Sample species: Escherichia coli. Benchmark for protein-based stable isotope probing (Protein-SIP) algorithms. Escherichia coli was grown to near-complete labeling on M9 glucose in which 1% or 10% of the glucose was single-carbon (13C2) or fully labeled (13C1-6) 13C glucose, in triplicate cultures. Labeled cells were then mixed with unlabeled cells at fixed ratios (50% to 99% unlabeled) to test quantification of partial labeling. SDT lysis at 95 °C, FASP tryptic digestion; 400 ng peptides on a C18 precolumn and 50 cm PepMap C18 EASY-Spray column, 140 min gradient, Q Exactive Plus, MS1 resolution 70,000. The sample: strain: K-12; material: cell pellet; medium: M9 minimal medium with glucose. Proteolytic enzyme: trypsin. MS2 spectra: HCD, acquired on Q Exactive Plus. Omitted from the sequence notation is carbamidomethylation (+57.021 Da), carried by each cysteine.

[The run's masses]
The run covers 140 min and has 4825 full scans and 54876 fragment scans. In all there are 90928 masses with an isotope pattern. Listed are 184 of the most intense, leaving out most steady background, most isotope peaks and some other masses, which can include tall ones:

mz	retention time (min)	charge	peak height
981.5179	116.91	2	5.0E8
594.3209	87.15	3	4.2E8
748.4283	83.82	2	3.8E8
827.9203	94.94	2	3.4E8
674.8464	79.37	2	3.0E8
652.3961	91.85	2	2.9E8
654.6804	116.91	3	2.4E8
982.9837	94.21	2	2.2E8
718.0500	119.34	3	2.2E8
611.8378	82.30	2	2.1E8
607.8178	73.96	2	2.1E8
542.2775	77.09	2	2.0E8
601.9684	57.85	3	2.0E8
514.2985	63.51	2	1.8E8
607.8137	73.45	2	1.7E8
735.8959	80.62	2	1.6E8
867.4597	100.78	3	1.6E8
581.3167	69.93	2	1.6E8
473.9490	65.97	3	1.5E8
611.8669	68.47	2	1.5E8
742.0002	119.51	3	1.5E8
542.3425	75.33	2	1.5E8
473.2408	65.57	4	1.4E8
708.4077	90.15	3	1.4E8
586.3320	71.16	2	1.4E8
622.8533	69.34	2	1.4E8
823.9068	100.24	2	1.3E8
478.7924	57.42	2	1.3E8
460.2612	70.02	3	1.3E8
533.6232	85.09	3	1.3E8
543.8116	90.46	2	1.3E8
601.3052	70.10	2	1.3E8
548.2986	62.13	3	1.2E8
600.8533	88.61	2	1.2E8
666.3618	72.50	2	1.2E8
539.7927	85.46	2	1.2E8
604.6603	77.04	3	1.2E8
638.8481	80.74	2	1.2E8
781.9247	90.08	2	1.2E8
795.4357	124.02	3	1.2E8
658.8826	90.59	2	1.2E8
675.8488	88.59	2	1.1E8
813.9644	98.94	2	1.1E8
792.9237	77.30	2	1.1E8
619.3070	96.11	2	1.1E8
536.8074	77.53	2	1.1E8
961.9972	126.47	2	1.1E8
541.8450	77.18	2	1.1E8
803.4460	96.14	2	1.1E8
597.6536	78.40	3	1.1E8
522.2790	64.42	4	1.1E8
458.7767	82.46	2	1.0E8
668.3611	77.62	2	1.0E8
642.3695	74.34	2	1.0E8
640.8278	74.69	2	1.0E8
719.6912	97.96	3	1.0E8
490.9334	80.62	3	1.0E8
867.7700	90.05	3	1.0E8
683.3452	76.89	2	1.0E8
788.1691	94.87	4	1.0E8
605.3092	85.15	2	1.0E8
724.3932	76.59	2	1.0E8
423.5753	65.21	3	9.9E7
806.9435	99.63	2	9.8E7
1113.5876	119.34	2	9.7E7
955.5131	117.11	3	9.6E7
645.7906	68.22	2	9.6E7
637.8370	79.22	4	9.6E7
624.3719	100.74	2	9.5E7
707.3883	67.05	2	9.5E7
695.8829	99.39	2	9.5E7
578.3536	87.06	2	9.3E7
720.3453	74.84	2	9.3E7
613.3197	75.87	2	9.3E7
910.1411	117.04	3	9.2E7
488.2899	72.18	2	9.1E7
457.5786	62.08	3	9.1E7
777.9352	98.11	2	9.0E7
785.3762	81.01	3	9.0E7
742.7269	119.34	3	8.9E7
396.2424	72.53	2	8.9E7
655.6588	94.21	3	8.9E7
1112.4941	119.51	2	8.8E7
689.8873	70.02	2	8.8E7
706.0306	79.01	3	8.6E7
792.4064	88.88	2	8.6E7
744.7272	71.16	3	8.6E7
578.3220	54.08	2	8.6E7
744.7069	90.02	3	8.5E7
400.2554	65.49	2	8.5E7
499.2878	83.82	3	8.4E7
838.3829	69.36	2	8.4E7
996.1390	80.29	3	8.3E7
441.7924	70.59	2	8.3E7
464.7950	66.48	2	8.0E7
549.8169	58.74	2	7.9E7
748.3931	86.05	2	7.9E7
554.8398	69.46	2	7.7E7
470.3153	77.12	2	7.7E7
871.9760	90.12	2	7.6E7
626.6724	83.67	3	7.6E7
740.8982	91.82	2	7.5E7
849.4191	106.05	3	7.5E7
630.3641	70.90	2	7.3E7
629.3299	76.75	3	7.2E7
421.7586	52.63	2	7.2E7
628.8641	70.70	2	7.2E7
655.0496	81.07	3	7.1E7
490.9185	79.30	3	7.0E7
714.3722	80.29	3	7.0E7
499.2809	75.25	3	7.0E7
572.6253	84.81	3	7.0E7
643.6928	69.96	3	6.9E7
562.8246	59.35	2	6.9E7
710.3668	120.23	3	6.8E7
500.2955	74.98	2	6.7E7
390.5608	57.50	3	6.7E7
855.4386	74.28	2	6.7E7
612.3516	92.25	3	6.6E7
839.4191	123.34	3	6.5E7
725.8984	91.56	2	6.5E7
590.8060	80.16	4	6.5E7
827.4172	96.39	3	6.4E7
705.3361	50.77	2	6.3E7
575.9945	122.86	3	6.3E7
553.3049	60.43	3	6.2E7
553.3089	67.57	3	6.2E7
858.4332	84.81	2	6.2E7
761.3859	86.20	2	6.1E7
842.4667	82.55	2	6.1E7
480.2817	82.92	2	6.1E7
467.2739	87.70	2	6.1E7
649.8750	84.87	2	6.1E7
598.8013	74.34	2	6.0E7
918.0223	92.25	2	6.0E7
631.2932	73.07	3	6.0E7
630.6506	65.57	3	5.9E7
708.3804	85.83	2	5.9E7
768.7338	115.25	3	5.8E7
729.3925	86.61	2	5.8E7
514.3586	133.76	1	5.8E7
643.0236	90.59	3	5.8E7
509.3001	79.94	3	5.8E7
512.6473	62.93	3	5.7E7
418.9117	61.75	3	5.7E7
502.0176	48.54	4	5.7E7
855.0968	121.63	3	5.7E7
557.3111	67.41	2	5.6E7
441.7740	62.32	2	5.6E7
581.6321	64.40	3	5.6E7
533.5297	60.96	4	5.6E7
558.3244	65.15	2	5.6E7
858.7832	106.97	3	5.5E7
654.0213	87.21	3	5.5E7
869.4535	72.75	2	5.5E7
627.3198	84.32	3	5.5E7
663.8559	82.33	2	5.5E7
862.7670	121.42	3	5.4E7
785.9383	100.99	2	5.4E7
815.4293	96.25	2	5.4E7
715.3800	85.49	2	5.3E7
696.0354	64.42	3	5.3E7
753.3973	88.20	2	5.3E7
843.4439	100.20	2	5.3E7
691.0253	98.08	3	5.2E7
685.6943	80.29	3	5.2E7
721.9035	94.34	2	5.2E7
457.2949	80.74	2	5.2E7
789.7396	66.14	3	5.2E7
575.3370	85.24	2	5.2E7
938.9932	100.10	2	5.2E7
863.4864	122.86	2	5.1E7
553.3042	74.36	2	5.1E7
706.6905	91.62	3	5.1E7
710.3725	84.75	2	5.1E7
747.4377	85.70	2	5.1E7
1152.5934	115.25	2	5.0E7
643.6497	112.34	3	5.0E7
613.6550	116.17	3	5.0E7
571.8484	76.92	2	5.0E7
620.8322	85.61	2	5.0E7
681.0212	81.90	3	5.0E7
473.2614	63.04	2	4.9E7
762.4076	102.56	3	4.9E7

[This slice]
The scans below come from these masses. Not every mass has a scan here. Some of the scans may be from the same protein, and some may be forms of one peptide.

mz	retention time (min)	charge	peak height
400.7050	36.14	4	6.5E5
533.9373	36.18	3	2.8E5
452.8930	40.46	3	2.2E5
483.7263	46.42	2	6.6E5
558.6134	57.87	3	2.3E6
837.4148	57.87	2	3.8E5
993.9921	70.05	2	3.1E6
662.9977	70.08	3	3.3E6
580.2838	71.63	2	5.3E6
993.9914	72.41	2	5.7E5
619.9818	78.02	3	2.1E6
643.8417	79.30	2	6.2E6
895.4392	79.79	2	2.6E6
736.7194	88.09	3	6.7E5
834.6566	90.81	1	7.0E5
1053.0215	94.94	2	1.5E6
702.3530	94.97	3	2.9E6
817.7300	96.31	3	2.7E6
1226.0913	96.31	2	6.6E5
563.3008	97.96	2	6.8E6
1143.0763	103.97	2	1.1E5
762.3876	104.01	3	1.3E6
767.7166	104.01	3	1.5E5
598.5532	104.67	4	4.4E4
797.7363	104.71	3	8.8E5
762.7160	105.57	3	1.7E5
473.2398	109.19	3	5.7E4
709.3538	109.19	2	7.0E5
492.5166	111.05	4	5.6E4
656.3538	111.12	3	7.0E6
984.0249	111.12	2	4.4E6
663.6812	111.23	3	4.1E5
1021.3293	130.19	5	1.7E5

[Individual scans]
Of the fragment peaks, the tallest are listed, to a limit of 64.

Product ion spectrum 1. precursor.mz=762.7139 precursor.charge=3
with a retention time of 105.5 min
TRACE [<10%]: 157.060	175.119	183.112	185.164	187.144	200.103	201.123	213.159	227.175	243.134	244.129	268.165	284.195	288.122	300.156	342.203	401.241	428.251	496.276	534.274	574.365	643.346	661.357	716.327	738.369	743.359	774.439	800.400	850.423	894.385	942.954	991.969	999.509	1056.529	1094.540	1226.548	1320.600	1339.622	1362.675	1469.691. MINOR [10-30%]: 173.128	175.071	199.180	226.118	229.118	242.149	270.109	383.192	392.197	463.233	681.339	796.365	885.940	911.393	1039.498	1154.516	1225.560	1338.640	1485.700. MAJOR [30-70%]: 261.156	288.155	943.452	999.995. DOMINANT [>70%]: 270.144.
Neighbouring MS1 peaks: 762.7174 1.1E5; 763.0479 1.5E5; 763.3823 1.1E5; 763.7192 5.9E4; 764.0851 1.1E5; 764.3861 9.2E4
Peak annotations:
b3-H2O 270.144
y17++ 943.452
y18++ 999.995
y2 261.156
b3 288.155
y11 1225.560
internal IL-CO 199.180
y8 911.393
y16++ 885.940
y6 681.339
y13 1485.700
y10 1154.516
y3 392.197
y7 796.365
internal LD 229.118
y4 463.233
y9 1039.498
internal SI-CO 173.128
y12 1338.640
b2 175.071
y15++ 850.423
y2-NH3 244.129
internal IL 227.175
y19++ 1056.529
y13++ 743.359
internal SI 201.123
internal ILD 342.203
b4 401.241
b2-H2O 157.060
internal LDA 300.156
internal SI-H2O 183.112
y5 534.274
internal LADK 428.251
Potential peptides:
* SSILDATIFLADKN[Deamidated]DFAAMNK, 99%

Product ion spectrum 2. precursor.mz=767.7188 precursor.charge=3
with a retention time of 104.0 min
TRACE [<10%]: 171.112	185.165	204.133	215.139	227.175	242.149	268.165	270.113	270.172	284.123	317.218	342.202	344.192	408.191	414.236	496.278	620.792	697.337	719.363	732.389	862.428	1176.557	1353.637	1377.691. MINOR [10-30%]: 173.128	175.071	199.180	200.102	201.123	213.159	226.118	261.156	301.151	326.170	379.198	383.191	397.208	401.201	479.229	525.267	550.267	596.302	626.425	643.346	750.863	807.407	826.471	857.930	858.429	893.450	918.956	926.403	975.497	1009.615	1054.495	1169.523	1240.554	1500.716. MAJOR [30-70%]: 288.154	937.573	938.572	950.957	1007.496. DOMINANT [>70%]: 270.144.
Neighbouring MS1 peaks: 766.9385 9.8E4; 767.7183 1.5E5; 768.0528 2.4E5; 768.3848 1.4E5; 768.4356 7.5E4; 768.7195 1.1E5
Relative to scan 1, this peptide measures about 15.01 Da heavier. Shared peaks include scan 1's b2, b3 and y2. Shifted by that mass: that scan's y8 to 926.403, y9 to 1054.495, y10 to 1169.523, y11 to 1240.554, y12 to 1353.637.
Peak annotations:
b3-H2O 270.144
y17++ 950.957
y18++ 1007.496
b3 288.154
y2 261.156
internal IL-CO 199.180
y11 1240.554
y17-CH4SO++ 918.956
y13 1500.716
b2 175.071
y16++ 893.450
y18-CH4SO++ 975.497
y13++ 750.863
y8 926.403
y15++ isotope 858.429
y9 1054.495
internal LDAT 401.201
internal SI-CO 173.128
y14++ 807.407
y10 1169.523
internal SI 201.123
y15++ 857.930
y4 479.229
y5 550.267
y3 408.191
internal TI 215.139
y6 697.337
internal ILD 342.202
internal IL 227.175
y12 1353.637
y3-CH4SO 344.192
y11++ 620.792
Potential peptides:
* SSILDATIFLADKNDFAAM[Oxidation]NK, 99%

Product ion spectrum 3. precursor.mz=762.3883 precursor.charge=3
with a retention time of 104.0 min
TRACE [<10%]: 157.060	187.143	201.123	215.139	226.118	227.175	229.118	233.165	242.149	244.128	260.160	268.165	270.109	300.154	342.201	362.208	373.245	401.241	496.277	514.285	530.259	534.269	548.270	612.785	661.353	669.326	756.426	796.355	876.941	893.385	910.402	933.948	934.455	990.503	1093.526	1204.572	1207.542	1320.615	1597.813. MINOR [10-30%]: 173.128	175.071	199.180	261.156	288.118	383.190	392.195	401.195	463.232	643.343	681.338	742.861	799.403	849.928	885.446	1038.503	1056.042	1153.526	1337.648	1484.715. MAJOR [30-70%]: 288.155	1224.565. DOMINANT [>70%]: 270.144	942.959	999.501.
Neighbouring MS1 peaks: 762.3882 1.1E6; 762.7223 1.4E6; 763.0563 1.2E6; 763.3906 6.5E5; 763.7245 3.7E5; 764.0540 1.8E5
Compared with scan 1, the neutral mass is about 0.98 Da lighter. Recurring here: that scan's b2, b3, b4, y2, y3, y4, y5 and y6. Shifted by that mass: that scan's y8 to 910.402, y9 to 1038.503, y10 to 1153.526, y11 to 1224.565, y12 to 1337.648.
Peak annotations:
b3-H2O 270.144
y18++ 999.501
y17++ 942.959
y11 1224.565
b3 288.155
y2 261.156
y16++ 885.446
y13 1484.715
b2 175.071
internal IL-CO 199.180
y12 1337.648
y10 1153.526
y13++ 742.861
y3 392.195
y15++ 849.928
y4 463.232
y9 1038.503
y6 681.338
y19++ 1056.042
internal DAT 288.118
internal SI-CO 173.128
y14++ 799.403
y8 910.402
internal IL 227.175
y5 534.269
internal ILD 342.201
internal DAT-H2O 270.109
y2-NH3 244.128
internal SI 201.123
internal LDA 300.154
b4 401.241
y12++ 669.326
y18-H2O++ 990.503
y11++ 612.785
y17-NH3++ 934.455
a3 260.160
internal TI 215.139
internal LD 229.118
internal TI-CO 187.143
b2-H2O 157.060
y11-NH3 1207.542
y17-H2O++ 933.948
a4 373.245
internal TIF 362.208
y14 1597.813
y8-NH3 893.385
y12-NH3 1320.615
Potential peptides:
* SSILDATIFLADKNDFAAMNK, 99%

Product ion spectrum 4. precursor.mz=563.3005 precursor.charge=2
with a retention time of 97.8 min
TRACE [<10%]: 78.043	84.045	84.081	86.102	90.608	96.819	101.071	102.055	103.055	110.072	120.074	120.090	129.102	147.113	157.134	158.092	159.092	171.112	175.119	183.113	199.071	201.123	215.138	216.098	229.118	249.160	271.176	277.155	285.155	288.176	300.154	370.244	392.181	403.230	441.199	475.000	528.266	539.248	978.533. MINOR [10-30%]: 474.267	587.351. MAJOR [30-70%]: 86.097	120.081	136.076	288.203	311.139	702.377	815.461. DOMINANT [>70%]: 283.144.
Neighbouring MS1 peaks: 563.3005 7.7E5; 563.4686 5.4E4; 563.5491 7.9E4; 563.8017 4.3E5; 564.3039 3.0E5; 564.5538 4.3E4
Peak annotations:
a2 283.144
imm. F 120.081
y7 815.461
imm. Y 136.076
y2 288.203
y6 702.377
imm. L/I 86.097
b2 311.139
y5 587.351
y4 474.267
y1 175.119
y8 978.533
internal YL-CO 249.160
internal LD 229.118
y3 403.230
internal LD-CO 201.123
internal YLD 392.181
b4 539.248
internal YL 277.155
y2-NH3 271.176
internal DLA 300.154
y1-NH3 158.092
Potential peptides:
* FYLDLADLR, 99%

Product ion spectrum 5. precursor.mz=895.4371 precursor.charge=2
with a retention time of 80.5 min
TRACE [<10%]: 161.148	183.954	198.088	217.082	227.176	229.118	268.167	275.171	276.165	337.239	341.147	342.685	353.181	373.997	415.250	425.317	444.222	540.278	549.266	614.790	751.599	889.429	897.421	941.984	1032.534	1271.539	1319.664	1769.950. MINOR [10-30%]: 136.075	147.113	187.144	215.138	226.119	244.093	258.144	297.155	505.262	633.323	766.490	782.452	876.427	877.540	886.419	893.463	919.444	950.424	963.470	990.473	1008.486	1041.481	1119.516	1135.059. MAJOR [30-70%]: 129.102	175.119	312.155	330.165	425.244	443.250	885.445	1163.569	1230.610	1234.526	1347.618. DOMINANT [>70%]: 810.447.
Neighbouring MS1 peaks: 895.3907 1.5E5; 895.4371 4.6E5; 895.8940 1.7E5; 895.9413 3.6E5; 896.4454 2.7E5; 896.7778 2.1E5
Peak annotations:
b3 330.165
y10 1234.526
y11 1347.618
y1-H2O 129.102
b3-H2O 312.155
b4 443.250
b4-H2O 425.244
y4 505.262
y7 876.427
precursor-H2O++ 886.419
y9 1119.516
y5 633.323
y2-NH3 258.144
y8 990.473
y1 147.113
b8-NH3 897.421
y2 275.171
b2 229.118
Potential peptides:
* LDTLLDENGWQTEQK, 99%

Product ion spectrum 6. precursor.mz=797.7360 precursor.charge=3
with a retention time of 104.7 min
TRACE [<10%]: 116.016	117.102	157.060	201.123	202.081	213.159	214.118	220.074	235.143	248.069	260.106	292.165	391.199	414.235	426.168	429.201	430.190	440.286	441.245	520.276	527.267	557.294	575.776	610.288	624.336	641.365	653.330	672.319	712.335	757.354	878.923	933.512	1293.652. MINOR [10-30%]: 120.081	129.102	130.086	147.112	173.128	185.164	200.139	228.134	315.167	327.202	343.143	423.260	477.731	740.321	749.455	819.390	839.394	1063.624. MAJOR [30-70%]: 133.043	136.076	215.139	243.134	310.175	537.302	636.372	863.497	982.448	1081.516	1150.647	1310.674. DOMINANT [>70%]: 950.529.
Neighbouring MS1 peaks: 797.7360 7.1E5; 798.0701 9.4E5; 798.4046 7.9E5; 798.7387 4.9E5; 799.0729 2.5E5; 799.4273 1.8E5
Peak annotations:
y8 950.529
imm. Y 136.076
b8 982.448
y4 537.302
y2 310.175
a2 215.139
b2 243.134
y5 636.372
y10 1150.647
imm. C(cam) 133.043
b9 1081.516
y7 863.497
y11 1310.674
y1-H2O 129.102
y9 1063.624
b7 819.390
y1 147.112
imm. F 120.081
internal ADK 315.167
y6 749.455
y1-NH3 130.086
y3 423.260
internal NLV 327.202
internal SL-CO 173.128
internal NL 228.134
internal LV-CO 185.164
internal NL-CO 200.139
internal CS 248.069
b4 429.201
internal SL 201.123
y4-NH3 520.276
b6 672.319
internal SN 202.081
y8-NH3 933.512
y2-H2O 292.165
internal ADKD 430.190
internal DFY 426.168
internal VC 260.106
b5 557.294
internal LV 213.159
internal VN 214.118
internal CS-CO 220.074
b12-H2O++ 712.335
internal SNLV 414.235
internal KDF 391.199
internal NLVN 441.245
internal LVNI 440.286
y11-NH3 1293.652
Potential peptides:
* LEADKDFYVCSLSNLVNIYK, 99%

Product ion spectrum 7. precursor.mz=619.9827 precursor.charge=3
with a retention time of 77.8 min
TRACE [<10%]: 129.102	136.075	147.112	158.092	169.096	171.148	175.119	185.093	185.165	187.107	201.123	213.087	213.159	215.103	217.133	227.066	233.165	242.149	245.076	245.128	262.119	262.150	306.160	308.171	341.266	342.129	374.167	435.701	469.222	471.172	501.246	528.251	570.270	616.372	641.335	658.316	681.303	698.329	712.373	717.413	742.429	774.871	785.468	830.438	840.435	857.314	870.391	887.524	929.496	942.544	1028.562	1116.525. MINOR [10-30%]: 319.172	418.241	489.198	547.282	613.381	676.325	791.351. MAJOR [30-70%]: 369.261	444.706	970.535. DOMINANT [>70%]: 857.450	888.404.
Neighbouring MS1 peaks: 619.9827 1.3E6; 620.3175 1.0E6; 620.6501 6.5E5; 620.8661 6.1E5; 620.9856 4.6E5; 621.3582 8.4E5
Peak annotations:
b7 857.450
y8 888.404
y8++ 444.706
b3 369.261
b8 970.535
y6 676.325
y7 791.351
internal PFED 489.198
y4 418.241
b5 613.381
y3 319.172
y5 547.282
internal PD 213.087
y1 175.119
internal PD-CO 185.093
internal PDE 342.129
a3 341.266
b6 742.429
internal LV-CO 185.165
internal LV 213.159
internal PDEE 471.172
internal PF 245.128
y8-H2O 870.391
internal PF-CO 217.133
y10 1116.525
y6-H2O 658.316
a8 942.544
internal ED 245.076
y2 262.150
internal ED-H2O 227.066
y9++ 501.246
y1-NH3 158.092
y8-H2O++ 435.701
Potential peptides:
* RLVPFEDLPDEEVGSR, 99%

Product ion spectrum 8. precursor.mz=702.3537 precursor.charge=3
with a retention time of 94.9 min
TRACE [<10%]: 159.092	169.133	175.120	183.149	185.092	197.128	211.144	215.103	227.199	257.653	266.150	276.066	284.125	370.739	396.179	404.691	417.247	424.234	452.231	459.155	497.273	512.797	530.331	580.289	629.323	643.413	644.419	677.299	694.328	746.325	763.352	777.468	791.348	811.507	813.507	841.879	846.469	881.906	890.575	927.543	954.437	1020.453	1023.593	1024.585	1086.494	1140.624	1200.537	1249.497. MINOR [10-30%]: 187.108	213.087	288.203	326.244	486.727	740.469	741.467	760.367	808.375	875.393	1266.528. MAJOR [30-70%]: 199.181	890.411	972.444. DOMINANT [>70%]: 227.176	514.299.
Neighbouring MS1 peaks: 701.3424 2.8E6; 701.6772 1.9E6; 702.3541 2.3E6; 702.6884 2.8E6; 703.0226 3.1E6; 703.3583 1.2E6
Peak annotations:
y4 514.299
b2 227.176
a2 199.181
y8 972.444
y15++ 890.411
y2 288.203
y6 760.367
internal PD 213.087
y8++ 486.727
y7 875.393
b3 326.244
y5 629.323
y1 175.120
internal PPAWQN 694.328
internal PPAW 452.231
internal PPA 266.150
internal PDMD 459.155
imm. W 159.092
internal PD-CO 185.092
internal PPAWQ 580.289
y3 417.247
b7 777.468
y4++ 257.653
y15-NH3++ 881.906
y10 1200.537
internal VP-CO 169.133
internal VP 197.128
y9 1086.494
y8-H2O 954.437
y4-NH3 497.273
y14++ 841.879
Potential peptides:
* LLVPPAWQNNPDMDPELR, 99%
Probably co-isolated: DVTTGDTLCDPDAPIILER, 3+, precursor 701.01. Ions: b2 215.103, y4 530.331, y5 643.413, y6 740.469, y7 811.507

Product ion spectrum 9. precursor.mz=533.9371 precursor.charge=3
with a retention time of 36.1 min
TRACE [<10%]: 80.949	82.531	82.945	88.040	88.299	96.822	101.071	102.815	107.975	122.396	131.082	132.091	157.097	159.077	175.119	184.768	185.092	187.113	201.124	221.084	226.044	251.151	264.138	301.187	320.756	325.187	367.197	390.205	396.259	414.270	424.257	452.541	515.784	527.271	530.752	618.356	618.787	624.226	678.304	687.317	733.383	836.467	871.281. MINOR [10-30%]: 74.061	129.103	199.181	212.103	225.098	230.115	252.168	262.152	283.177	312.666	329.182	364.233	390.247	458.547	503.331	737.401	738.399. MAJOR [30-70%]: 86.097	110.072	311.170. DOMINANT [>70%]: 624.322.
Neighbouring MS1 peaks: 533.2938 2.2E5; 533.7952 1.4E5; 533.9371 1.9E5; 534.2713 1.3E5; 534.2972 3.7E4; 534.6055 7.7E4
Peak annotations:
imm. H 110.072
imm. L/I 86.097
a2 199.181
y3 390.247
y4++ 252.168
y12+++ 458.547
y4 503.331
imm. T 74.061
b3 364.233
y2 262.152
y1 175.119
y11++ 618.787
y6++ 367.197
y6 733.383
y12++ 687.317
y9-H2O++ 530.752
y5 618.356
imm. D 88.040
y3-NH3++ 187.113
Potential peptides:
* ILHSAETDDDLKSR, 99%
Probably co-isolated: GATVLPHGTGR, 2+, precursor 533.29. Ions: b3 230.115, b4 329.182, y5 527.271, y6 624.322, y7 737.401

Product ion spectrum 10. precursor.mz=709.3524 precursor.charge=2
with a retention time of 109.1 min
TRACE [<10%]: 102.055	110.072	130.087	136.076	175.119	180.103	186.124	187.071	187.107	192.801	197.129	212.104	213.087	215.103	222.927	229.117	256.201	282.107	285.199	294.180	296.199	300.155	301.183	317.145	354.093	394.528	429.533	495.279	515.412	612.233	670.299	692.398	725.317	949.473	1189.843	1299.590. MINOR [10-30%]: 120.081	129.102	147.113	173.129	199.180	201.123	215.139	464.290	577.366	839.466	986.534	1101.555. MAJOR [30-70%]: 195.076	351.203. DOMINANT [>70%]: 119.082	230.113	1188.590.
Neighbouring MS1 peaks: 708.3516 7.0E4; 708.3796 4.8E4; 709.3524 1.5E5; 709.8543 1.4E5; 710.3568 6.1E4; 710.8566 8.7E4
Peak annotations:
y10 1188.590
b2 230.113
y3 351.203
y7 839.466
imm. F 120.081
y9 1101.555
y4 464.290
y1-H2O 129.102
y8 986.534
y1 147.113
internal DI-CO 201.123
y5 577.366
y2 294.180
b2-NH3 213.087
y6 692.398
y1-NH3 130.087
b3 317.145
b2-H2O 212.104
internal DI 229.117
Potential peptides:
* TQSDFFDIIGFK, 99%

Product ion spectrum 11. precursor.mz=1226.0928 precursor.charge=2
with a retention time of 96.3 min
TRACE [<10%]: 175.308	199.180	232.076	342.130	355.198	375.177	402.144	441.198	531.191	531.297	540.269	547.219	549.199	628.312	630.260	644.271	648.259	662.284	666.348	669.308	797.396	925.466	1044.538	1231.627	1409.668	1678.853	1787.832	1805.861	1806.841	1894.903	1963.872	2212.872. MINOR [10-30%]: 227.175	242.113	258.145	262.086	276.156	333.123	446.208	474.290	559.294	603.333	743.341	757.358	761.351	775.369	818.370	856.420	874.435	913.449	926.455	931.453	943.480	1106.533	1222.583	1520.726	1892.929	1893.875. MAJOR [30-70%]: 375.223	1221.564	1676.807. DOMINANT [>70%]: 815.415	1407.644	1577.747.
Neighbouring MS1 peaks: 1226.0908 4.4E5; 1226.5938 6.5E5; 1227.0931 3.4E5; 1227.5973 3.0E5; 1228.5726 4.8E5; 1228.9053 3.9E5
Peak annotations:
y13 1577.747
y7 815.415
y11 1407.644
y10 1221.564
y14 1676.807
y3 375.223
y9 1106.533
b8 874.435
y5 603.333
b9 931.453
b7 775.369
internal TCA 333.123
y12 1520.726
y4 474.290
y8-NH3 926.455
b8-H2O 856.420
b9-H2O 913.449
b7-H2O 757.358
y8 943.480
internal ITCA 446.208
b2 227.175
y2 276.156
internal TC 262.086
b5 559.294
y2-H2O 258.145
y15 1805.861
internal PDEV 441.198
a2 199.180
y7-H2O 797.396
y15-H2O 1787.832
b10 1044.538
internal PDEVV 540.269
y8-H2O 925.466
internal PDEVVE 669.308
internal CA 232.076
internal PDE 342.130
b6-H2O 628.312
a5 531.297
Potential peptides:
* LITCASEVGIWDYQPDEVVEK, 99%

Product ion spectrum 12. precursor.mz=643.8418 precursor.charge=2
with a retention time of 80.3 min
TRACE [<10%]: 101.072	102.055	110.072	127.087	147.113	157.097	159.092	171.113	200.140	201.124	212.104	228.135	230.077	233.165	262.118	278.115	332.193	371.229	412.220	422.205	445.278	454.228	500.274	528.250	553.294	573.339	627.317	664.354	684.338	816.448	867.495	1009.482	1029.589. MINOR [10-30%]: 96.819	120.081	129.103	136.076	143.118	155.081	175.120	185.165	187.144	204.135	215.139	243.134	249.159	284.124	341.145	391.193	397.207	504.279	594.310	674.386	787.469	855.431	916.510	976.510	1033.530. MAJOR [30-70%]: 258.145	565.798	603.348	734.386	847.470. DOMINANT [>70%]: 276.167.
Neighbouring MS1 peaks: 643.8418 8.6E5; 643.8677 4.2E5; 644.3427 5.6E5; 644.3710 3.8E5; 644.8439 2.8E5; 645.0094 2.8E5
Peak annotations:
y2 276.167
y6 734.386
y10++ 565.798
y7 847.470
y5 603.348
internal PGE 284.124
y4 504.279
a2 129.103
y9 1033.530
y11++ 594.310
internal GP 155.081
y8 976.510
internal EL 243.134
internal PGEL 397.207
internal GPGE 341.145
y1 175.120
y3 391.193
internal EL-CO 215.139
internal PGELM 528.250
b7 684.338
b2 157.097
internal GP-CO 127.087
b5-H2O 422.205
imm. E 102.055
b6 553.294
internal PGELMV 627.317
internal GPG 212.104
Potential peptides:
* VGPGELMVIDTR, 99%

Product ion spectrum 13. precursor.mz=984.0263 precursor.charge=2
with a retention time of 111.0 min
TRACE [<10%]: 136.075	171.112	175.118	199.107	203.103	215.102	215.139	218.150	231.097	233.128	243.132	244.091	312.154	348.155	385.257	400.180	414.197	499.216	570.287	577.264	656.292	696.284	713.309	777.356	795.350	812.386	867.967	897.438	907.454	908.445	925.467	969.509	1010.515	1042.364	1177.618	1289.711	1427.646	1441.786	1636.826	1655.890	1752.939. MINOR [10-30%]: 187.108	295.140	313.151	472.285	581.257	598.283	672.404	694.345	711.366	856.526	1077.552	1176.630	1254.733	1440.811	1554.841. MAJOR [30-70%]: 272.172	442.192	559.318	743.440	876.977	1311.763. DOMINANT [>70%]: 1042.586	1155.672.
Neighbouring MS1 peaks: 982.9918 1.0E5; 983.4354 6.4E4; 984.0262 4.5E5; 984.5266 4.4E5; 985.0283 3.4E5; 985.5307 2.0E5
Peak annotations:
y10 1042.586
y11 1155.672
y17++ 876.977
y13 1311.763
y2 272.172
internal PTNE 442.192
y7 743.440
y5 559.318
internal PTNEGV 598.283
y8 856.526
y6 672.404
y14 1440.811
internal PTN 313.151
a2 187.108
y12 1254.733
y4 472.285
y15 1554.841
internal PTN-H2O 295.140
internal PT 199.107
b9-H2O 907.454
y16 1655.890
internal PTNEG 499.216
b6 656.292
b8-NH3 795.350
y17-H2O++ 867.967
y17 1752.939
b7 713.309
internal EI-CO 215.139
y1 175.118
y3 385.257
b8 812.386
internal LG 171.112
b9 925.467
internal NEGV 400.180
b9-NH3 908.445
b7-NH3 696.284
b3 312.154
internal EI 243.132
internal NE 244.091
b2 215.102
Potential peptides:
* DVPTNEGVLGEIALSSLPR, 99%

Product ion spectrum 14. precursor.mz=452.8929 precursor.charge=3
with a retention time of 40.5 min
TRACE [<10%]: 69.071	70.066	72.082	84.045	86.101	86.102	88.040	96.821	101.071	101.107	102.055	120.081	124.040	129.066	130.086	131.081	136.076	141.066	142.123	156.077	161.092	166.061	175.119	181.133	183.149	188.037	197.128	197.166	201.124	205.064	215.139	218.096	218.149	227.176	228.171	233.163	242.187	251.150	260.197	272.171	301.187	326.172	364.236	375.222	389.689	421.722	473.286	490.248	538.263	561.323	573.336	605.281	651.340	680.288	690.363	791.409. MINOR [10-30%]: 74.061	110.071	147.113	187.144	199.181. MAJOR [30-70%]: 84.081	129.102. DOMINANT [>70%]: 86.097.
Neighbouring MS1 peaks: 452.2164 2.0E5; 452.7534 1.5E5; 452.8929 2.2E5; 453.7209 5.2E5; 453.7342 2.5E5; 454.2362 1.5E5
Compared with scan 9, the neutral mass is about 243.13 Da lighter. Shared peaks include scan 9's b3. Moved by the same mass: scan 9's y3 to 147.113 (y1 here), y4 to 260.197 (y2 here), y5 to 375.222 (y3 here), y6 to 490.248 (y4 here).
Peak annotations:
imm. L/I 86.097
y1-H2O 129.102
imm. K-NH3 84.081
y1 147.113
imm. H 110.071
a2 199.181
y1++ 74.061
y2 260.197
imm. E-H2O 84.045
y1-NH3 130.086
imm. E 102.055
internal LH 251.150
y4 490.248
b3 364.236
y5 605.281
b2 227.176
imm. D 88.040
y3 375.222
b6++ 326.172
b6 651.340
y2-H2O 242.187
imm. K 101.107
Potential peptides:
* ILHSAETDDDLK, 99%

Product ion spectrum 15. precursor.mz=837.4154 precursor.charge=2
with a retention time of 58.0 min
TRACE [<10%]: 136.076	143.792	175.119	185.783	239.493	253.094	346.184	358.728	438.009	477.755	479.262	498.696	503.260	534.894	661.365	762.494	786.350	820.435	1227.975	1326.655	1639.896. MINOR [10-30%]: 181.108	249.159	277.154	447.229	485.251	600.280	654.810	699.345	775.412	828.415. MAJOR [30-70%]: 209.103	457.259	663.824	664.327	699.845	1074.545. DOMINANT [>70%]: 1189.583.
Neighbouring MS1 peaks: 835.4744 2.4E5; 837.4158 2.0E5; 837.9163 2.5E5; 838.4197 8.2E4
Peak annotations:
y11 1189.583
y10 1074.545
y12++ isotope 664.327
y12++ 663.824
internal AH 209.103
y13++ isotope 699.845
a4 457.259
y13++ 699.345
b4 485.251
precursor-H2O++ 828.415
a2 249.159
b5 600.280
internal AH-CO 181.108
y4 447.229
y7 775.412
b2 277.154
y3 346.184
b7 786.350
imm. Y 136.076
y1 175.119
internal HN[Deamidated] 253.094
y12 1326.655
y6 661.365
Potential peptides:
* YLAHN[Deamidated]GEINTITGNR, 99%

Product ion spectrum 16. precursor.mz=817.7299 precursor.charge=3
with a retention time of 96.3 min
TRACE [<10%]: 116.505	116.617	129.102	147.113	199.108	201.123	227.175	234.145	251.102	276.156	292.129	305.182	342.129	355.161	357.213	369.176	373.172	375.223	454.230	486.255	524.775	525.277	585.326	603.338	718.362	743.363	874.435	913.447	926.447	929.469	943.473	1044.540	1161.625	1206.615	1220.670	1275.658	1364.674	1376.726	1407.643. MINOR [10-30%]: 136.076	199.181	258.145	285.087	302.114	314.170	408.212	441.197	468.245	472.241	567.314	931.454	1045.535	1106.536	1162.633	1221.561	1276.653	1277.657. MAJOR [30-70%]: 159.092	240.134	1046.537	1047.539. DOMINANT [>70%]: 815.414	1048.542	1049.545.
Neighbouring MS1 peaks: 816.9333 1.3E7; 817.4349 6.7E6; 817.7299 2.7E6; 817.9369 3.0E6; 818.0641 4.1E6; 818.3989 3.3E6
The same neutral mass as scan 11, at another charge and at about the same time. The peaks in common include scan 11's y2, y3, y5, y7, y8, y9, y10 and y11.
Peak annotations:
y7 815.414
imm. W 159.092
imm. Y 136.076
y2-H2O 258.145
y8++ 472.241
b9 931.454
y10 1221.561
internal PDEV 441.197
y7++ 408.212
y9 1106.536
a2 199.181
y8-NH3 926.447
y3 375.223
y3-H2O 357.213
y5-H2O 585.326
y1 147.113
internal PDE 342.129
y5 603.338
b10 1044.540
b2 227.175
y11 1407.643
y6 718.362
y8 943.473
internal SEVG 373.172
b8 874.435
b9-H2O 913.447
y2 276.156
y1-H2O 129.102
Potential peptides:
* LITCASEVGIWDYQPDEVVEK, 99%

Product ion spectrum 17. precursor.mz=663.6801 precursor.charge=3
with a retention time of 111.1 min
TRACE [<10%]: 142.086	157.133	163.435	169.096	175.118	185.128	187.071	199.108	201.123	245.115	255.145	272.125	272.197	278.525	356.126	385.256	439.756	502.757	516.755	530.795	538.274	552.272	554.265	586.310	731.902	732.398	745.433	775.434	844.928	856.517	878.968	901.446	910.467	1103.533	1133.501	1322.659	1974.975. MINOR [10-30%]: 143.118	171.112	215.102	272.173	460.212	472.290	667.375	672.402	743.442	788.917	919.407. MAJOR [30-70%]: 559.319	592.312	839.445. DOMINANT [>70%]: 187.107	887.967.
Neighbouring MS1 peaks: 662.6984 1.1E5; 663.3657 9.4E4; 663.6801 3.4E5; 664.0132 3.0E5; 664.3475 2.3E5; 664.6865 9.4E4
Compared with scan 13, this peptide measures about 21.98 Da heavier. Shared peaks include that scan's y1, y2, y3, y4, y5, y6, y7 and y8. Moved by the same mass, divided by the ion's charge: scan 13's y17++ to 887.967.
Peak annotations:
y17++ 887.967
a2 187.107
y5 559.319
y17+++ 592.312
y16++ 839.445
y7 743.442
y15++ 788.917
y6 672.402
y4 472.290
y2 272.173
b2 215.102
internal LG-CO 143.118
y13++ 667.375
internal LG 171.112
b11 1133.501
y3 385.256
y17-H2O++ 878.968
internal PT 199.108
y14++ isotope 732.398
internal LS 201.123
y2-NH3 255.145
internal IA 185.128
y8 856.517
y1 175.118
internal EG 187.071
y14++ 731.902
internal IA-CO 157.133
Potential peptides:
* DVPTNEGVLGEIALSSLPR plus a sodium ion in place of a proton (+21.982 Da), site not determined, 90%

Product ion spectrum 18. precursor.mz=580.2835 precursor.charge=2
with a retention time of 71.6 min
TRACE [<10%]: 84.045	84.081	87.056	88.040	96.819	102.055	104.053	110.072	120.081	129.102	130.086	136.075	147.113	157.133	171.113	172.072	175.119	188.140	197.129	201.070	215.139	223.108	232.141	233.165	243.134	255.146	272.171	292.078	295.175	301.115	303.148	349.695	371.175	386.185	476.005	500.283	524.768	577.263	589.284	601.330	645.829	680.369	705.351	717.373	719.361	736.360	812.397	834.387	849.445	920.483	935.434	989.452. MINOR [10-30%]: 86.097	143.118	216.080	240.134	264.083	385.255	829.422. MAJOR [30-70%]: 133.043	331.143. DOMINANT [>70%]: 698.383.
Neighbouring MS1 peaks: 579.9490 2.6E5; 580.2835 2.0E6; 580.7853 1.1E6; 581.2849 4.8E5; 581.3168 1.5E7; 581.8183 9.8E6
Peak annotations:
y6 698.383
b3 331.143
imm. C(cam) 133.043
imm. L/I 86.097
a2 143.118
y7 829.422
y3 385.255
internal CM-CO 264.083
y8 989.452
y6++ 349.695
y2 272.171
b2 171.113
internal CM 292.078
imm. M 104.053
y1 175.119
a3 303.148
y5 601.330
y6-H2O 680.369
y4 500.283
y2-NH3 255.146
imm. D 88.040
y7-NH3 812.397
Potential peptides:
* GLCMPTDLPR, 99%

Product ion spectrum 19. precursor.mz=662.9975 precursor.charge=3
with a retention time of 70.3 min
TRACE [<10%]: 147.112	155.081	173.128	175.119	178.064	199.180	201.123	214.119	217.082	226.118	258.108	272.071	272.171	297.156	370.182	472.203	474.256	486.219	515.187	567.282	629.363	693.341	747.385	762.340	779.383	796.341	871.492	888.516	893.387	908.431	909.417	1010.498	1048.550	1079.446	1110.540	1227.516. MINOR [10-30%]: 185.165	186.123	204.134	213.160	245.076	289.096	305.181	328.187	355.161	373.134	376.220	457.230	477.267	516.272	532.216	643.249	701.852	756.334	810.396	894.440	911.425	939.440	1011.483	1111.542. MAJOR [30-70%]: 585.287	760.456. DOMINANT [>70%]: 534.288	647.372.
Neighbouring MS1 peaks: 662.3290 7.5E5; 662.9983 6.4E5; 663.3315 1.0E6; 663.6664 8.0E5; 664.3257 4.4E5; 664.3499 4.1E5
Peak annotations:
y6 534.288
y7 647.372
y8 760.456
b5 585.287
y14++ 701.852
a2 185.165
y3 305.181
internal PGAECQ 643.249
internal DEQ 373.134
y2-H2O 186.123
internal DE 245.076
y2 204.134
internal EQP 355.161
b2 213.160
y6-H2O 516.272
y4 376.220
b8 810.396
b9 939.440
b3 328.187
internal CQ 289.096
b4 457.230
y5 477.267
y10 1048.550
y7-H2O 629.363
internal VDEQ 472.203
y9 888.516
internal PG 155.081
internal DE-CO 217.082
y1 147.112
internal QP 226.118
y9-NH3 871.492
internal EQ 258.108
b5-H2O 567.282
y14-NH3++ 693.341
Potential peptides:
* IVDEQPGAECQLIGTATGK, 99%
Probably co-isolated: YRPETDMADLDNFDSAK, 3+, precursor 663.29. Ions: b6 762.340, y7 796.341, b7 893.387, b9 1079.446

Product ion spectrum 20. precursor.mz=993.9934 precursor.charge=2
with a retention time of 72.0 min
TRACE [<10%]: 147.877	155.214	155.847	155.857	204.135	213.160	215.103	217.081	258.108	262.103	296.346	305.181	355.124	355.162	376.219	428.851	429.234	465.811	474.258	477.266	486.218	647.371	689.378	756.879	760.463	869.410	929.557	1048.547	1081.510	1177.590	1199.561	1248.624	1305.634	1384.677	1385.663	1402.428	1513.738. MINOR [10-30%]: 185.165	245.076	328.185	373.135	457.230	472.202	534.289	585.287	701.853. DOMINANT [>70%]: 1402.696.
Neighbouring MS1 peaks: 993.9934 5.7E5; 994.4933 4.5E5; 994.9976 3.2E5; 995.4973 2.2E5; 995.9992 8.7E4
The same neutral mass as scan 19, at another charge, but 2 min later. Shared peaks include that scan's y3, y4, y5, y6, y7, y8, y10 and y14++.
Peak annotations:
y14 1402.696
y14++ 701.853
y6 534.289
internal DE 245.076
internal DEQ 373.135
b5 585.287
b3 328.185
b4 457.230
a2 185.165
internal VDEQ 472.202
y11 1177.590
y10 1048.547
y7 647.371
y4 376.219
y2 204.135
b2 213.160
y13 1305.634
y15-NH3 1513.738
y14-H2O 1384.677
internal DE-CO 217.081
internal DEQ-H2O 355.124
y12 1248.624
y3 305.181
y15-H2O++ 756.879
y8 760.463
internal EQP 355.162
y14-NH3 1385.663
a4 429.234
internal EQ 258.108
internal VD 215.103
y5 477.266
Potential peptides:
* IVDEQPGAECQLIGTATGK, 99%

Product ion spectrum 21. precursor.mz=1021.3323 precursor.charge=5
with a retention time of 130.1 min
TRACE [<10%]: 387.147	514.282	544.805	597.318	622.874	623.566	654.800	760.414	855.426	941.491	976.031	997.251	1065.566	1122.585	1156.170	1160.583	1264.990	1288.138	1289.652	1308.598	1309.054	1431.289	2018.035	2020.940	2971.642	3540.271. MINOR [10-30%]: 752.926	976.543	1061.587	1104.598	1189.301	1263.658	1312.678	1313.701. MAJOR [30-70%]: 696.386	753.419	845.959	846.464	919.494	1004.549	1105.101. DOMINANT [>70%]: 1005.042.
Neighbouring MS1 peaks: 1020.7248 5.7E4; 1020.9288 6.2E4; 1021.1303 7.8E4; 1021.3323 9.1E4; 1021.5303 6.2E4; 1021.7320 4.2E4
Peak annotations: no assignments
Potential peptides: not identified

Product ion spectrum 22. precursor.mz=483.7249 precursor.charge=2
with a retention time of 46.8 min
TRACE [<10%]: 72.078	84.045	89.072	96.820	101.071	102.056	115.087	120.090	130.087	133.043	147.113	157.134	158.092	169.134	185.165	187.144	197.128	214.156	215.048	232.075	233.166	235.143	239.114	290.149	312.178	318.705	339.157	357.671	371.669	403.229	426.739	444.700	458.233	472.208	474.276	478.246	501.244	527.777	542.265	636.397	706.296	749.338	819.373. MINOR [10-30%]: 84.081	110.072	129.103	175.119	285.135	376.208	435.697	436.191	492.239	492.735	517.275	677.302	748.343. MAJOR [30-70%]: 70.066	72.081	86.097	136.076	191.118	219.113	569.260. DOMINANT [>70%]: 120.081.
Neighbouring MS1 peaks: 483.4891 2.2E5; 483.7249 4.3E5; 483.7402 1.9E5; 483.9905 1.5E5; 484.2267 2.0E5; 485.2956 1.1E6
Peak annotations:
imm. F 120.081
a2 191.118
imm. L/I 86.097
b2 219.113
y1 175.119
y6 748.343
y4 517.275
b6 677.302
b3 290.149
y5++ 339.157
y3 403.229
y7 819.373
internal AC 232.075
imm. C(cam) 133.043
y1-NH3 158.092
Potential peptides:
* FAACNLDR, 99%

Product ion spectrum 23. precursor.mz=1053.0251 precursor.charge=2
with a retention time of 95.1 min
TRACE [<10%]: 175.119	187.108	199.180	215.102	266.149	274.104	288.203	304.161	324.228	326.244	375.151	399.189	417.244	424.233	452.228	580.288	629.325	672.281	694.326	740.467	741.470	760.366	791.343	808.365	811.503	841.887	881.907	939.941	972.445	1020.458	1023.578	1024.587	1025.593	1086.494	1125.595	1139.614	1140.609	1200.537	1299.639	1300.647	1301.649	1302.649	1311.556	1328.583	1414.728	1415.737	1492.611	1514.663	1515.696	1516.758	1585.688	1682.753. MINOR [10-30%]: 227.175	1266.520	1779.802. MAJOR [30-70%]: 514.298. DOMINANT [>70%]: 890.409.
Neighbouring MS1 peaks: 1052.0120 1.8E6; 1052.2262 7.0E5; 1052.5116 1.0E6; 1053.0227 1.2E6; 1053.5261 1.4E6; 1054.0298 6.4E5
The same neutral mass as scan 8, at another charge and at about the same time. Shared peaks include scan 8's y4, y5, y6, y8, y9, y10, y14++ and y15++.
Peak annotations:
y15++ 890.409
y4 514.298
b2 227.175
y15 1779.802
a2 199.180
y2 288.203
y8 972.445
y6 760.366
y14 1682.753
y1 175.119
internal PPA 266.149
y10 1200.537
y16++ 939.941
y12 1514.663
y11 1328.583
y3 417.244
y15-NH3++ 881.907
y14++ 841.887
y9 1086.494
b3 326.244
internal PPAWQN 694.326
y5 629.325
internal PPAW 452.228
y13 1585.688
y11-NH3 1311.556
internal PPAWQ 580.288
Potential peptides:
* LLVPPAWQNNPDMDPELR, 99%

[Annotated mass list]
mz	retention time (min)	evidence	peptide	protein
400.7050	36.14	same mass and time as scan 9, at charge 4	ILHSAETDDDLKSR	gltB
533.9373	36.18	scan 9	ILHSAETDDDLKSR	gltB
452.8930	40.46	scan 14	ILHSAETDDDLK	gltB
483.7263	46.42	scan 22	FAACNLDR	gltB
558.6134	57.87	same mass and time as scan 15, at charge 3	YLAHN[Deamidated]GEINTITGNR	gltB
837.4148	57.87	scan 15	YLAHN[Deamidated]GEINTITGNR	gltB
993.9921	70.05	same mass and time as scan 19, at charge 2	IVDEQPGAECQLIGTATGK	yjeI
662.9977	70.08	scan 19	IVDEQPGAECQLIGTATGK	yjeI
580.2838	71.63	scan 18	GLCMPTDLPR	gltB
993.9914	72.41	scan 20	IVDEQPGAECQLIGTATGK	yjeI
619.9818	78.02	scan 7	RLVPFEDLPDEEVGSR	gltB
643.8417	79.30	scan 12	VGPGELMVIDTR	gltB
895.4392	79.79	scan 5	LDTLLDENGWQTEQK	fliZ
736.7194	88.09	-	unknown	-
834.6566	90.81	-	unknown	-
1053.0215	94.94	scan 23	LLVPPAWQNNPDMDPELR	gltB
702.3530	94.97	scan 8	LLVPPAWQNNPDMDPELR	gltB
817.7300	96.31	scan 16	LITCASEVGIWDYQPDEVVEK	gltB
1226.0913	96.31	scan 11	LITCASEVGIWDYQPDEVVEK	gltB
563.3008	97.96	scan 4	FYLDLADLR	gltB
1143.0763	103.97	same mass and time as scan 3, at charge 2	SSILDATIFLADKNDFAAMNK	yoaB
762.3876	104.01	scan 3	SSILDATIFLADKNDFAAMNK	yoaB
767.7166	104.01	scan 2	SSILDATIFLADKNDFAAM[Oxidation]NK	yoaB
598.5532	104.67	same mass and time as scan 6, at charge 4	LEADKDFYVCSLSNLVNIYK	gltB
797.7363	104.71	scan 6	LEADKDFYVCSLSNLVNIYK	gltB
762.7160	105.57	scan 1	SSILDATIFLADKN[Deamidated]DFAAMNK	yoaB
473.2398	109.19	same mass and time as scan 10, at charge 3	TQSDFFDIIGFK	fliZ
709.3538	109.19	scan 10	TQSDFFDIIGFK	fliZ
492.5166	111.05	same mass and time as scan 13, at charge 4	DVPTNEGVLGEIALSSLPR	gltB
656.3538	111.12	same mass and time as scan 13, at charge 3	DVPTNEGVLGEIALSSLPR	gltB
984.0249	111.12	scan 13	DVPTNEGVLGEIALSSLPR	gltB
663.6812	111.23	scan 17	DVPTNEGVLGEIALSSLPR plus a sodium ion in place of a proton (+21.982 Da), site not determined	gltB
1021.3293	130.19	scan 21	unknown	-

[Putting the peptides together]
- Scans 4, 6, 7, 8, 9, 11, 12, 13, 14, 15, 16, 17, 18, 22 and 23: 12 peptides of Glutamate synthase [NADPH] large chain (gltB, P09831). These scans cover residues 118-136, 168-206, 234-248, 303-320, 346-353, 368-388, 391-402, 406-419 and 432-447 of its 1486 residues.
- Scans 5 and 10: 2 peptides of Regulator of sigma S factor FliZ (fliZ, P52627). These scans cover residues 52-66 and 82-93 of its 183 residues.